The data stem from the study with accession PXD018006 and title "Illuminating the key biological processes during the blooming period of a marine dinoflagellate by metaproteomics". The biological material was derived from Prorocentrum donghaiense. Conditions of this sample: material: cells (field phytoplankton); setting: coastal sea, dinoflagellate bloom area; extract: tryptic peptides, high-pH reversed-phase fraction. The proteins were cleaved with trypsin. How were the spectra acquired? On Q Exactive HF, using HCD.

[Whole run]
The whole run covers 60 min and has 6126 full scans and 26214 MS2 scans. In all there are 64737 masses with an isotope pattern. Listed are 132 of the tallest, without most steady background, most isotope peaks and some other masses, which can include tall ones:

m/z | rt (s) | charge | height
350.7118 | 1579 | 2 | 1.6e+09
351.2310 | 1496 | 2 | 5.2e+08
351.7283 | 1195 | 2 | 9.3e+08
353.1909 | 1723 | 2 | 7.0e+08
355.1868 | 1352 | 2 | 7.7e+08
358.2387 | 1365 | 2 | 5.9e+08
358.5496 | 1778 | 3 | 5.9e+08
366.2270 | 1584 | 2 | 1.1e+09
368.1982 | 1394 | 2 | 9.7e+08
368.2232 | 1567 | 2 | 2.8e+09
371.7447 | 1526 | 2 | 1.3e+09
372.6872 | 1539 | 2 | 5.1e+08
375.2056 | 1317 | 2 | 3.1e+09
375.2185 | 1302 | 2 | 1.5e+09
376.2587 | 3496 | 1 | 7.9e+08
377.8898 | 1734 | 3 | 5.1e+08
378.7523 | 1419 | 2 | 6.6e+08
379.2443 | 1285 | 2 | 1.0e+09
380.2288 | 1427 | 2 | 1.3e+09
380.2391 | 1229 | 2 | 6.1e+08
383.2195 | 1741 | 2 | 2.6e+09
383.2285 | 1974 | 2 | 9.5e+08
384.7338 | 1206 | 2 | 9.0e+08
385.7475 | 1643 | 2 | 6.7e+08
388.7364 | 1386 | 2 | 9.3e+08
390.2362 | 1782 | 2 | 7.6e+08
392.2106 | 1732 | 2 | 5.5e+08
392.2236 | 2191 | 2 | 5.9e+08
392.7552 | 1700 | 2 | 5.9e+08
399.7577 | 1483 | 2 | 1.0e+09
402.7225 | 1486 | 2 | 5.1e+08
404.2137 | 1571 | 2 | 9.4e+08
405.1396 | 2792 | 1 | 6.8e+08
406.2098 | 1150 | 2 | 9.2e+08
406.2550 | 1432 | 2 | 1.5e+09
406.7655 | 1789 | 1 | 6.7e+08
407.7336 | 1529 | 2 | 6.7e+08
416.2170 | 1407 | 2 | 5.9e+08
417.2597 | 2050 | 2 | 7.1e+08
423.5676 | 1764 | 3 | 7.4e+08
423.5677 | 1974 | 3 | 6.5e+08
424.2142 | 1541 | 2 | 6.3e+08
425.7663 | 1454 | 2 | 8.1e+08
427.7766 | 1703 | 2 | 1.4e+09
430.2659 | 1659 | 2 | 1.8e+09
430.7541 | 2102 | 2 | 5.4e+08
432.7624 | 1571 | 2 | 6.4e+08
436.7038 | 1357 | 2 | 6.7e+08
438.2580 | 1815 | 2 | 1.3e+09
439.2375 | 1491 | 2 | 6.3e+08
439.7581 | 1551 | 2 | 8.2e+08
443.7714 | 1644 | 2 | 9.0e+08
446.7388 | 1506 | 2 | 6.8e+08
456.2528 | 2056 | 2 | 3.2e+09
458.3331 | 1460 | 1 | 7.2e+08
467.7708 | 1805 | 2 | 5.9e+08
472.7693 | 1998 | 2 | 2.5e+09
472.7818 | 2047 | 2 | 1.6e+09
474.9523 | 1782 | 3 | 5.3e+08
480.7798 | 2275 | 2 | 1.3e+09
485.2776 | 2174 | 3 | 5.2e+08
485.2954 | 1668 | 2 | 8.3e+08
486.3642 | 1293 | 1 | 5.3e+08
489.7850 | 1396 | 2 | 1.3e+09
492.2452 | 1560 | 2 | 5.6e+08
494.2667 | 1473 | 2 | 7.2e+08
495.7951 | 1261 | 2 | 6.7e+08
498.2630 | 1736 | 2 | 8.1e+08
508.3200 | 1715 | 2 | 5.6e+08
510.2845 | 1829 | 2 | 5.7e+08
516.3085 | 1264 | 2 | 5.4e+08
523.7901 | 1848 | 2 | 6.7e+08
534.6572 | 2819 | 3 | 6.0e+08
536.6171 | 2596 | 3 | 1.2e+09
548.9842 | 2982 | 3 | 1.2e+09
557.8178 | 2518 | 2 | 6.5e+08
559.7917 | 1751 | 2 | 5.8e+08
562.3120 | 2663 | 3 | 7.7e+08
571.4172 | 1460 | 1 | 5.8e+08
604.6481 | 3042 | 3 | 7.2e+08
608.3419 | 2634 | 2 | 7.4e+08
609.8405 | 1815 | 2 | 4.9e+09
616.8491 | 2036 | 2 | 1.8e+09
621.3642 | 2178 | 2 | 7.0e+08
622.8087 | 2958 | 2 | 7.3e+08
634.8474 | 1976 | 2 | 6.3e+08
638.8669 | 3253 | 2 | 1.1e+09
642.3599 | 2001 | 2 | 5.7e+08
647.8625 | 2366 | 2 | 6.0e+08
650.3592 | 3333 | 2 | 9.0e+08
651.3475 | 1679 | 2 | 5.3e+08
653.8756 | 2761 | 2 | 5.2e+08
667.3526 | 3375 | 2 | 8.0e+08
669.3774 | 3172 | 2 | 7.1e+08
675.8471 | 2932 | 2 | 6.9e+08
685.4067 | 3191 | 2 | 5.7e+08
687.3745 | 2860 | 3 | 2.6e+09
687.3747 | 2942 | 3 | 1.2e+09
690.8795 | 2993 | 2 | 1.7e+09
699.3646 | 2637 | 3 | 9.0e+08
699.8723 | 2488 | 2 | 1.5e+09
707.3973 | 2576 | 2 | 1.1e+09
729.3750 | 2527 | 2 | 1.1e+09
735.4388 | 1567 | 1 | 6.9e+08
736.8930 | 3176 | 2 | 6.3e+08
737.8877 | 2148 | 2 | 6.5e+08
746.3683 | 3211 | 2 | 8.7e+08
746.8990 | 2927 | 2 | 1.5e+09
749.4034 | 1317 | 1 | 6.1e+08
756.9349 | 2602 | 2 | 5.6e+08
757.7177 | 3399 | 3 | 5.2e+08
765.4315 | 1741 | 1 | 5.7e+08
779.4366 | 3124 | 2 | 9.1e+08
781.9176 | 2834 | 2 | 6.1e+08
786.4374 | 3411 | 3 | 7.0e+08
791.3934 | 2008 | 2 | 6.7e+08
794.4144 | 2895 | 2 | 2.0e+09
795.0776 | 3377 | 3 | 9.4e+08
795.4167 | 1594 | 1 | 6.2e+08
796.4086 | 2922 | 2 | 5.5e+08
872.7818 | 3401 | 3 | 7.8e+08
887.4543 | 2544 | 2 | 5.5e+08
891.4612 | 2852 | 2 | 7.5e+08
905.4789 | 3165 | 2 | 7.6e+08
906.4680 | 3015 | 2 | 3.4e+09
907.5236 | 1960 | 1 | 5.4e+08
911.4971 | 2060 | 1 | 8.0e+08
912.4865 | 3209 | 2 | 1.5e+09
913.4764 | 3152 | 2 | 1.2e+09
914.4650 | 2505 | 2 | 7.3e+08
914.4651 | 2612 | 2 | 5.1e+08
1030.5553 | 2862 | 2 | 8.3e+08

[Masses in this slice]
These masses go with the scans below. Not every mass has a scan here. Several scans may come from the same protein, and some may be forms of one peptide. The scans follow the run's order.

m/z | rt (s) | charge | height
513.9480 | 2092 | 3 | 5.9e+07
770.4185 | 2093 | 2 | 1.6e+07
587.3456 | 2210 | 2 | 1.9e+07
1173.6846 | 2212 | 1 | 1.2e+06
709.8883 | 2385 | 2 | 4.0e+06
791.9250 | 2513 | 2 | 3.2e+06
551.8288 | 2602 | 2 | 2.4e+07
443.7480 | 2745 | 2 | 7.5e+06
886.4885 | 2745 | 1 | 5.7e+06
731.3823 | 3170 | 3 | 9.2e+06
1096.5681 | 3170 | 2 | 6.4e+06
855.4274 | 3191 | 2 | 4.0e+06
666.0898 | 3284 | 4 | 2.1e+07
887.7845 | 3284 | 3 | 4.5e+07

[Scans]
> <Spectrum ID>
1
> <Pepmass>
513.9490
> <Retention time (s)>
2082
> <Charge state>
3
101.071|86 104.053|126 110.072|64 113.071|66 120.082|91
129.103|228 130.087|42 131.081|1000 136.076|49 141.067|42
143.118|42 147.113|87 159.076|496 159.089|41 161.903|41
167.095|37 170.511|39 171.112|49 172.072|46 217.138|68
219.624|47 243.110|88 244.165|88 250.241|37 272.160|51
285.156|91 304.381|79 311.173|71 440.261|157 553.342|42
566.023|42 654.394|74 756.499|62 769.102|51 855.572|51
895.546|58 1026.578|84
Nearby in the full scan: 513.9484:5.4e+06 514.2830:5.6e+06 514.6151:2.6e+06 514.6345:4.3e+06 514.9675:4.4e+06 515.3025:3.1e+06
Explained peaks: immonium Q (101.071), immonium M (104.053), immonium H (110.072), y_1-H2O (129.103), y_1-NH3 (130.087), a_2 (131.081), b_2-H2O (141.067), int(GI-CO) (143.118), y_1 (147.113), b_2 (159.076), int(GI) (171.112), int(NG) (172.072), int(ANG) (243.110), int(TIG) (272.160), int(NGI) (285.156), y_4 (440.261), y_5 (553.342), y_6 (654.394), y_8 (895.546), y_9 (1026.578)
Proposed peptides:
#1 SAANGIMLQTIGHVK - confident, 99%
From: Mitochondrial carrier protein (PCOR1329_LOCUS9271, A0ABN9QA02, Prorocentrum cordatum)

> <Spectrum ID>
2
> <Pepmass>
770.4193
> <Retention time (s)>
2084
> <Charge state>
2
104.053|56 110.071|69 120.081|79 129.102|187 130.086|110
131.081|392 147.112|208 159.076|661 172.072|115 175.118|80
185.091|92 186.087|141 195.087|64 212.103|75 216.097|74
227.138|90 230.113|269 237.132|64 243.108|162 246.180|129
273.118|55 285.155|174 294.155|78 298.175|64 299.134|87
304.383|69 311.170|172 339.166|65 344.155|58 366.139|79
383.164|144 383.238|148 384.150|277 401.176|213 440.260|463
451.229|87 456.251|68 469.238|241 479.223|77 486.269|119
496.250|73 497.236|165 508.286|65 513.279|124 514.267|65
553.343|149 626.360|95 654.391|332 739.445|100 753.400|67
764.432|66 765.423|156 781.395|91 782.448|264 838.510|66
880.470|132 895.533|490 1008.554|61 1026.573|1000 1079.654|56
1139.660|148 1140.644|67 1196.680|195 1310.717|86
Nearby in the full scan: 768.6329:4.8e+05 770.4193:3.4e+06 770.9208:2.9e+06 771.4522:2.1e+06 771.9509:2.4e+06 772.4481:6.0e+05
The same neutral mass as scan 1, at another charge and at about the same time. Recurring here: that scan's b_2, y_1, y_4, y_5, y_6, y_8 and y_9.
Explained peaks: immonium M (104.053), immonium H (110.071), y_1-H2O (129.102), y_1-NH3 (130.086), a_2 (131.081), y_1 (147.112), b_2 (159.076), int(NG) (172.072), int(AN) (186.087), int(GH) (195.087), b_3-H2O (212.103), b_3 (230.113), int(HV) (237.132), int(ANG) (243.108), y_2 (246.180), int(NGI) (285.155), int(GHV) (294.155), b_4 (344.155), b_5-H2O (383.164), y_3 (383.238), b_5-NH3 (384.150), b_5 (401.176), y_4 (440.260), b_6-H2O (496.250), b_6-NH3 (497.236), y_5 (553.343), y_6 (654.391), y_7-H2O (764.432), y_7-NH3 (765.423), y_7 (782.448), y_8 (895.533), y_9-H2O (1008.554), y_9 (1026.573), y_10 (1139.660), y_11 (1196.680), y_12 (1310.717)
Proposed peptides:
#1 SAANGIMLQTIGHVK - confident, 99%
From: Mitochondrial carrier protein (PCOR1329_LOCUS9271, A0ABN9QA02, Prorocentrum cordatum)

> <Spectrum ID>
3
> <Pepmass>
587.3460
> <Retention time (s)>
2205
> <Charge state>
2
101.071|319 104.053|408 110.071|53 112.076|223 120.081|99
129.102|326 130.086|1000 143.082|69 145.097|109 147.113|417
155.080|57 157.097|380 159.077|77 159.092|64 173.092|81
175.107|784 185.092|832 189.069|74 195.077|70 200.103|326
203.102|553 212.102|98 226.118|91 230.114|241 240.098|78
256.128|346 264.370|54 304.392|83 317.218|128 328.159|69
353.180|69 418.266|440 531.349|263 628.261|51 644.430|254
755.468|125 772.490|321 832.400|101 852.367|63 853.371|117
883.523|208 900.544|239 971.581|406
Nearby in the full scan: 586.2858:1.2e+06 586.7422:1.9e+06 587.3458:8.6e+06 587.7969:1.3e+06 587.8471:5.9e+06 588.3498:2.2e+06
Explained peaks: immonium Q (101.071), y_1-H2O (129.102), y_1-NH3 (130.086), int(TA-CO) (145.097), y_1 (147.113), int(TA-H2O) (155.080), int(TG) (159.077), int(TA) (173.092), a_2 (175.107), b_2-H2O (185.092), int(AQ) (200.103), b_2 (203.102), b_3-H2O (256.128), y_3 (317.218), int(AQQ) (328.159), y_4 (418.266), y_5 (531.349), y_6 (644.430), y_7-NH3 (755.468), y_7 (772.490), y_8-NH3 (883.523), y_8 (900.544), y_9 (971.581)
Proposed peptides:
#1 TTAQQLLTGIK - confident, 99%
From: ATP synthase subunit beta (PCOR1329_LOCUS64406, A0ABN9W8K3, Prorocentrum cordatum)

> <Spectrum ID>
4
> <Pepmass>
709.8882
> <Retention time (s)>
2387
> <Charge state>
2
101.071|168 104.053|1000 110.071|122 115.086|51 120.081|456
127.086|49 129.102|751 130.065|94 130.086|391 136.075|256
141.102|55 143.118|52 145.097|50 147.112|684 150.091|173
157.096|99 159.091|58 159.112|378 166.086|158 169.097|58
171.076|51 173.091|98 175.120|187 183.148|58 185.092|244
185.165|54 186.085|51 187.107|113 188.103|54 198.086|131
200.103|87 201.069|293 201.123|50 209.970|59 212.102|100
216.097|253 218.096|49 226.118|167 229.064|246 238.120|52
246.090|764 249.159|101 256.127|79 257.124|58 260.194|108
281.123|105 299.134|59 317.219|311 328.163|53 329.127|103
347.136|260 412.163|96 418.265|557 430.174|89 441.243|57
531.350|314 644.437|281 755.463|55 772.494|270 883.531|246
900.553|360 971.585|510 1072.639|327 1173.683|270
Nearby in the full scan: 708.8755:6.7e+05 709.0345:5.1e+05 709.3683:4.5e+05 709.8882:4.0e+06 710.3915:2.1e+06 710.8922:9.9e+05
Against scan 3, the neutral mass is about 245.08 Da heavier. Shared peaks include that scan's y_1, y_3, y_4, y_5, y_6, y_7, y_8 and y_9.
Explained peaks: immonium Q (101.071), immonium M (104.053), y_1-H2O (129.102), y_1-NH3 (130.086), int(TA-CO) (145.097), y_1 (147.112), int(TA) (173.091), int(NT-CO) (188.103), int(NT-H2O) (198.086), int(AQ) (200.103), int(NT) (216.097), a_2 (218.096), b_2-NH3 (229.064), b_2 (246.090), int(QQ) (257.124), y_2 (260.194), y_3 (317.219), int(AQQ) (328.163), b_3-H2O (329.127), b_3 (347.136), y_4 (418.265), b_4-H2O (430.174), int(AQQL) (441.243), y_5 (531.350), y_6 (644.437), y_7-NH3 (755.463), y_7 (772.494), y_8-NH3 (883.531), y_8 (900.553), y_9 (971.585), y_10 (1072.639), y_11 (1173.683)
Proposed peptides:
#1 MNTTAQQLLTGIK - confident, 99%
From: ATP synthase subunit beta (PCOR1329_LOCUS64406, A0ABN9W8K3, Prorocentrum cordatum)

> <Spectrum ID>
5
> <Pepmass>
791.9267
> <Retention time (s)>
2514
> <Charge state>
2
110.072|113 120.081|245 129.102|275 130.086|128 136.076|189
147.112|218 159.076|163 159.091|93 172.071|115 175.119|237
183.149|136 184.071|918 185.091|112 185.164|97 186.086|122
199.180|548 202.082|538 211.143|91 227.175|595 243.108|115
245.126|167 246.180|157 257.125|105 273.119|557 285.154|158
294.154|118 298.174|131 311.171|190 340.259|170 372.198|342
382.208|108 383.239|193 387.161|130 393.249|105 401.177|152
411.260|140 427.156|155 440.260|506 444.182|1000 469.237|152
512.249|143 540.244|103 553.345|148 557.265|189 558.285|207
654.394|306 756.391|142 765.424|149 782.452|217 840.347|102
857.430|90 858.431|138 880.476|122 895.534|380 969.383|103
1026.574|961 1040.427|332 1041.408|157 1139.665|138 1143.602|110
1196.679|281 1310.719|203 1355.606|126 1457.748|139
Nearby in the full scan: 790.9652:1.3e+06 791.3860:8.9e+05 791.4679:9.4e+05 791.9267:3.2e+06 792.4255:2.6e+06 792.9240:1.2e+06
Relative to scan 1, this peptide measures about 43.01 Da heavier. The peaks in common include scan 1's y_1, y_4, y_5, y_6, y_8 and y_9.
Explained peaks: immonium H (110.072), y_1-H2O (129.102), y_1-NH3 (130.086), y_1 (147.112), int(NG) (172.071), b_2-H2O (184.071), int(AN) (186.086), b_2 (202.082), int(ANG) (243.108), a_3 (245.126), y_2 (246.180), int(AAN) (257.125), b_3 (273.119), int(NGI) (285.154), int(GHV) (294.154), y_3 (383.239), b_4 (387.161), b_5-NH3 (427.156), y_4 (440.260), b_5 (444.182), b_6-NH3 (540.244), y_5 (553.345), b_6 (557.265), y_6 (654.394), y_7-NH3 (765.424), y_7 (782.452), y_8 (895.534), y_9 (1026.574), y_10 (1139.665), y_11 (1196.679), y_12 (1310.719)
Proposed peptides:
#1 (carb)-SAANGIMLQTIGHVK - fairly confident, 90%
From: Mitochondrial carrier protein (PCOR1329_LOCUS9271, A0ABN9QA02, Prorocentrum cordatum)

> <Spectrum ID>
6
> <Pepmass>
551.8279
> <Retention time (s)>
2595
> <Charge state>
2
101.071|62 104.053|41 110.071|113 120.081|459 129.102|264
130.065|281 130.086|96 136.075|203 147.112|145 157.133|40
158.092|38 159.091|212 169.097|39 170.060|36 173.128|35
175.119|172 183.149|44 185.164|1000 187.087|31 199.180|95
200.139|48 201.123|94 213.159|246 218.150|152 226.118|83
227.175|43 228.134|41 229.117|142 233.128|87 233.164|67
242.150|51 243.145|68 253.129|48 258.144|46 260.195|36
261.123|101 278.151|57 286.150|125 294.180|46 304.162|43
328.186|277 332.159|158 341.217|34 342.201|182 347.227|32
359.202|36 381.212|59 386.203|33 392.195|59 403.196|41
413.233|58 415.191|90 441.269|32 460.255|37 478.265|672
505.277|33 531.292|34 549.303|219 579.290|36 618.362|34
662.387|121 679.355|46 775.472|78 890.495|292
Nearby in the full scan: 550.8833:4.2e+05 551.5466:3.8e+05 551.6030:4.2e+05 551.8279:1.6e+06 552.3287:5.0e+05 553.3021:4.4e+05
Explained peaks: no assignments
Proposed peptides: no confident match

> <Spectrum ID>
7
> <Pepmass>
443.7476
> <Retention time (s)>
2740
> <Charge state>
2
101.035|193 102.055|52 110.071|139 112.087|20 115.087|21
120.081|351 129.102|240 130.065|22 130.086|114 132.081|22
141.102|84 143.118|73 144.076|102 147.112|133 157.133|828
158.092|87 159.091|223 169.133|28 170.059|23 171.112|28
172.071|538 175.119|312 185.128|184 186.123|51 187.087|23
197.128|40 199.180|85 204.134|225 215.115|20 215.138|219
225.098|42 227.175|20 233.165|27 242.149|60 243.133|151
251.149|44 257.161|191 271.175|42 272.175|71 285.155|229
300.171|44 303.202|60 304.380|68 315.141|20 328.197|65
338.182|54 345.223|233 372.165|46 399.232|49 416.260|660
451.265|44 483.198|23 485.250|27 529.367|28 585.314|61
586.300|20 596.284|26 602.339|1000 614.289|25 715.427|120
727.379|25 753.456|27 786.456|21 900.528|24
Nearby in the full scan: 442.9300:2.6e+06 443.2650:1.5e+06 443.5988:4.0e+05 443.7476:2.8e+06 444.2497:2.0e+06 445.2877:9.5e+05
Explained peaks: b_1 (101.035), immonium R-NH3 (112.087), int(GI-CO) (143.118), a_2 (144.076), int(AL-CO) (157.133), y_1-NH3 (158.092), immonium W (159.091), int(GI) (171.112), b_2 (172.071), y_1 (175.119), int(AL) (185.128), int(AGI) (242.149), a_3 (257.161), y_2-NH3 (271.175), int(LW-CO) (272.175), b_3 (285.155), int(LW) (300.171), int(WAG) (315.141), y_3-NH3 (328.197), y_3 (345.223), y_4-NH3 (399.232), y_4 (416.260), y_5-NH3 (585.314), y_5 (602.339), y_6 (715.427), y_7 (786.456)
Proposed peptides:
#1 (carb)-GALWAGIR - fairly confident, 90%
From: Mitochondrial carrier protein (PCOR1329_LOCUS9271, A0ABN9QA02, Prorocentrum cordatum)

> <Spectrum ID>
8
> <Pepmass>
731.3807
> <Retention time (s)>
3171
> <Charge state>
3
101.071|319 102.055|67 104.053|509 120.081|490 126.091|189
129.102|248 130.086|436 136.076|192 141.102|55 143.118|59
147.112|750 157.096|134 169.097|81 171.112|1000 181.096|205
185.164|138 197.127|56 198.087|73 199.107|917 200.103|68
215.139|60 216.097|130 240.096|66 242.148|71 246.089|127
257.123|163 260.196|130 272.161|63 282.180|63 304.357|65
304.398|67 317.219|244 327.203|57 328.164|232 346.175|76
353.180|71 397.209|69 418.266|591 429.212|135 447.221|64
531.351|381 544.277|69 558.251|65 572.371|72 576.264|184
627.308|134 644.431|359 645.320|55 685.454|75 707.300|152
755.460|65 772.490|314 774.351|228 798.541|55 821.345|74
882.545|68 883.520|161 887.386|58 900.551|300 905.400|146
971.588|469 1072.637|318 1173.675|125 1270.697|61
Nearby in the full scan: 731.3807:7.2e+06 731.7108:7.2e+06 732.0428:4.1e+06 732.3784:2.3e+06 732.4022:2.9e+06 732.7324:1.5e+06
Against scan 4, the neutral mass is about 773.36 Da heavier. Shared peaks include scan 4's y_4, y_5, y_6, y_7, y_8, y_9, y_10 and y_11.
Explained peaks: immonium Q (101.071), immonium E (102.055), immonium M (104.053), immonium F (120.081), y_1-H2O (129.102), y_1-NH3 (130.086), y_1 (147.112), a_2 (171.112), b_2-H2O (181.096), int(LT-H2O) (197.127), int(NT-H2O) (198.087), b_2 (199.107), int(AQ) (200.103), int(LT) (215.139), int(NT) (216.097), int(QL) (242.148), int(MN) (246.089), int(QQ) (257.123), y_2 (260.196), int(LTG) (272.161), y_3 (317.219), int(AQQ) (328.164), int(PTF) (346.175), b_4 (397.209), y_4 (418.266), int(TAQQ) (429.212), int(TPTF) (447.221), y_5 (531.351), b_5 (544.277), int(PTFTE) (576.264), b_6-H2O (627.308), y_6 (644.431), b_6 (645.320), y_7-NH3 (755.460), y_7 (772.490), y_8-H2O (882.545), y_8-NH3 (883.520), b_8-H2O (887.386), y_8 (900.551), b_8 (905.400), y_9 (971.588), y_10 (1072.637), y_11 (1173.675), y_12-NH3 (1270.697)
Proposed peptides:
#1 PTPTFTEMNTTAQQLLTGIK - confident, 99%
From: ATP synthase subunit beta (PCOR1329_LOCUS64406, A0ABN9W8K3, Prorocentrum cordatum)

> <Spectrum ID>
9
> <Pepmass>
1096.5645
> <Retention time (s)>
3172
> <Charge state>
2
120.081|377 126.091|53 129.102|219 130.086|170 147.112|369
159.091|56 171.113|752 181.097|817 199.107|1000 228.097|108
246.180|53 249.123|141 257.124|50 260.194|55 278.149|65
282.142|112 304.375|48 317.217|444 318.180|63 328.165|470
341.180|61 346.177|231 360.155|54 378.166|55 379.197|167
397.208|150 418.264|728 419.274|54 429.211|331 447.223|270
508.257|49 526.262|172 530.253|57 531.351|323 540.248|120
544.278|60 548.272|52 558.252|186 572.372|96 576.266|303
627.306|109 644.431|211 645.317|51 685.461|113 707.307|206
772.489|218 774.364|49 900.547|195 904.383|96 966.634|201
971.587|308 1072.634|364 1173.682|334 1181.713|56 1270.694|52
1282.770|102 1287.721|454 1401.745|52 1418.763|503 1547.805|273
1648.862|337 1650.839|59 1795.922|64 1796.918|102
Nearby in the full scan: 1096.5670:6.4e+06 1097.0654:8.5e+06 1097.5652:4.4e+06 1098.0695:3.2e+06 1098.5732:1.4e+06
The same neutral mass as scan 8, at another charge and at about the same time. The peaks in common include scan 8's y_4, y_5, y_6, y_7, y_8, y_9, y_10 and y_11.
Explained peaks: immonium F (120.081), y_1-H2O (129.102), y_1-NH3 (130.086), y_1 (147.112), a_2 (171.113), b_2-H2O (181.097), b_2 (199.107), int(TF) (249.123), int(QQ) (257.124), y_2 (260.194), b_3-H2O (278.149), y_3 (317.217), int(PTF-H2O) (328.165), int(PTF) (346.177), int(FTE-H2O) (360.155), int(FTE) (378.166), b_4-H2O (379.197), b_4 (397.208), y_4 (418.264), int(TAQQ) (429.211), int(TPTF) (447.223), b_5-H2O (526.262), y_5 (531.351), b_5 (544.278), int(PTFTE) (576.266), b_6-H2O (627.306), y_6 (644.431), b_6 (645.317), int(PTFTEM) (707.307), y_7 (772.489), b_7 (774.364), y_8 (900.547), y_9 (971.587), y_10 (1072.634), y_11 (1173.682), y_12-NH3 (1270.694), y_12 (1287.721), y_13-NH3 (1401.745), y_13 (1418.763), y_14 (1547.805), y_15 (1648.862), y_16 (1795.922), y_16 iso1 (1796.918)
Proposed peptides:
#1 PTPTFTEMNTTAQQLLTGIK - confident, 99%
From: ATP synthase subunit beta (PCOR1329_LOCUS64406, A0ABN9W8K3, Prorocentrum cordatum)

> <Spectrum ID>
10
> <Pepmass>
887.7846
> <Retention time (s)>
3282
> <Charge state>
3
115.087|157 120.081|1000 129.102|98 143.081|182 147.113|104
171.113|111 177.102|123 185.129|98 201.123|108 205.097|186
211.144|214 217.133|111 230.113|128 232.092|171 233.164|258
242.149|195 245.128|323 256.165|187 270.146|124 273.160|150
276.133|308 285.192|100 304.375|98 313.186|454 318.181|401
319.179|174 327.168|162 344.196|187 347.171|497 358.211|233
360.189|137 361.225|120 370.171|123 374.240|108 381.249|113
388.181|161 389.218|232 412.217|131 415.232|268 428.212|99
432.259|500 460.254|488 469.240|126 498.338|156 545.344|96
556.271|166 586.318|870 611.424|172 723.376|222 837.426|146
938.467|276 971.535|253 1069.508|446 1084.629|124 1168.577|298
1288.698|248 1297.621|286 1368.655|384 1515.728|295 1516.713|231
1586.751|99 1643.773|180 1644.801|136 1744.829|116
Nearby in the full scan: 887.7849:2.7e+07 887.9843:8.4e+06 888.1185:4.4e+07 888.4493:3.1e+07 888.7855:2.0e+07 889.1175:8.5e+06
Explained peaks: a_2 (115.087), immonium F (120.081), y_1-H2O (129.102), b_2 (143.081), y_1 (147.113), int(LG) (171.113), int(GF-CO) (177.102), int(AL) (185.129), int(IS) (201.123), int(GF) (205.097), int(TGA) (230.113), int(SGS) (232.092), int(ALG) (242.149), b_3 (256.165), int(GAF) (276.133), a_4 (285.192), b_4 (313.186), int(LGF) (318.181), int(GAFA) (347.171), y_3 (374.240), int(ALGF) (389.218), a_5 (432.259), b_5 (460.254), y_5 (586.318), y_6 (723.376), y_7 (837.426), y_8 (938.467), y_9 (1069.508), y_10 (1168.577), y_11 (1297.621), y_12 (1368.655), y_13 (1515.728), y_14 (1586.751), y_15 (1643.773), y_16 (1744.829)
Proposed peptides:
#1 AALGFISGSLTGAFAEVMTNHPDQVK - confident, 99%
From: a variant or close relative of Mitochondrial carrier protein (PCOR1329_LOCUS9271, A0ABN9QA02, Prorocentrum cordatum)

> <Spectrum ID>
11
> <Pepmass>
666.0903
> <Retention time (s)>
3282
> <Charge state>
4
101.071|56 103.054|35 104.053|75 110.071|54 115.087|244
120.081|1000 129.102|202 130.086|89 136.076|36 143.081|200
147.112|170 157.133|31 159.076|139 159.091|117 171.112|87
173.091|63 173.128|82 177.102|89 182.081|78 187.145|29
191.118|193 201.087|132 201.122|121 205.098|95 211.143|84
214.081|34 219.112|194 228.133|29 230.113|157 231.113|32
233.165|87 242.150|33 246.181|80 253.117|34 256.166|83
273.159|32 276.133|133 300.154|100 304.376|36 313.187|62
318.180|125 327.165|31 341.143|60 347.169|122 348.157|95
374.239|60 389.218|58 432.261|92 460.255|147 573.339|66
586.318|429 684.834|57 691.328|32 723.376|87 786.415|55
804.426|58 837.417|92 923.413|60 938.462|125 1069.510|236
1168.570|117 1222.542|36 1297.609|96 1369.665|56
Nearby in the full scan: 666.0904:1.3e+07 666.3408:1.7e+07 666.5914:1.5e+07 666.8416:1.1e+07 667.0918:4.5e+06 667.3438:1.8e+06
The same neutral mass as scan 10, at another charge and at about the same time. Recurring here: scan 10's y_3, y_5, y_6, y_7, y_8, y_9, y_10 and y_11.
Explained peaks: immonium Q (101.071), immonium M (104.053), immonium H (110.071), a_2 (115.087), immonium F (120.081), y_1-H2O (129.102), y_1-NH3 (130.086), b_2 (143.081), y_1 (147.112), int(TG) (159.076), int(LG) (171.112), int(AE-CO) (173.091), int(IS-CO) (173.128), int(GF-CO) (177.102), int(AF-CO) (191.118), int(AE) (201.087), int(IS) (201.122), int(GF) (205.098), int(AF) (219.112), int(QV) (228.133), int(TGA) (230.113), int(ALG) (242.150), y_2 (246.181), b_3 (256.166), int(GAF) (276.133), int(AEV) (300.154), b_4 (313.187), int(LGF) (318.180), int(PDQ) (341.143), int(GAFA) (347.169), int(FAE) (348.157), y_3 (374.239), int(ALGF) (389.218), a_5 (432.261), b_5 (460.255), b_6 (573.339), y_5 (586.318), y_12(2+) (684.834), y_6 (723.376), b_9-H2O (786.415), b_9 (804.426), y_7 (837.417), y_8 (938.462), y_9 (1069.510), y_10 (1168.570), y_11 (1297.609)
Proposed peptides:
#1 AALGFISGSLTGAFAEVMTNHPDQVK - confident, 99%
From: a variant or close relative of Mitochondrial carrier protein (PCOR1329_LOCUS9271, A0ABN9QA02, Prorocentrum cordatum)

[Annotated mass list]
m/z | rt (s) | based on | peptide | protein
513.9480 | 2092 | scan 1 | SAANGIMLQTIGHVK | Mitochondrial carrier protein (A0ABN9QA02)
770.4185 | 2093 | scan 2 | SAANGIMLQTIGHVK | Mitochondrial carrier protein (A0ABN9QA02)
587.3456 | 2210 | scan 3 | TTAQQLLTGIK | ATP synthase subunit beta (A0ABN9W8K3)
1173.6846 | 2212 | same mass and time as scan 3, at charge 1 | TTAQQLLTGIK | ATP synthase subunit beta (A0ABN9W8K3)
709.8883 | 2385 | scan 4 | MNTTAQQLLTGIK | ATP synthase subunit beta (A0ABN9W8K3)
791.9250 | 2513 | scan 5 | (carb)-SAANGIMLQTIGHVK | Mitochondrial carrier protein (A0ABN9QA02)
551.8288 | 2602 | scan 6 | not assigned | -
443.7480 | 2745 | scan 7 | (carb)-GALWAGIR | Mitochondrial carrier protein (A0ABN9QA02)
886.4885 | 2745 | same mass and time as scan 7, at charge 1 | (carb)-GALWAGIR | Mitochondrial carrier protein (A0ABN9QA02)
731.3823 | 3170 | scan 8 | PTPTFTEMNTTAQQLLTGIK | ATP synthase subunit beta (A0ABN9W8K3)
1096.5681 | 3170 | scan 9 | PTPTFTEMNTTAQQLLTGIK | ATP synthase subunit beta (A0ABN9W8K3)
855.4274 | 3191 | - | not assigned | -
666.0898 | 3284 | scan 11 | AALGFISGSLTGAFAEVMTNHPDQVK | a variant or close relative of Mitochondrial carrier protein (A0ABN9QA02)
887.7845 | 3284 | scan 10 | AALGFISGSLTGAFAEVMTNHPDQVK | a variant or close relative of Mitochondrial carrier protein (A0ABN9QA02)

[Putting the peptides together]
- Scans 1, 2, 5, 7, 10 and 11: 3 peptides of Mitochondrial carrier protein (PCOR1329_LOCUS9271, A0ABN9QA02, Prorocentrum cordatum) or of its close relatives.
- Scans 3, 4, 8 and 9: 3 peptides of ATP synthase subunit beta (PCOR1329_LOCUS64406, A0ABN9W8K3, Prorocentrum cordatum). These scans cover residues 187-206 of its 548 residues.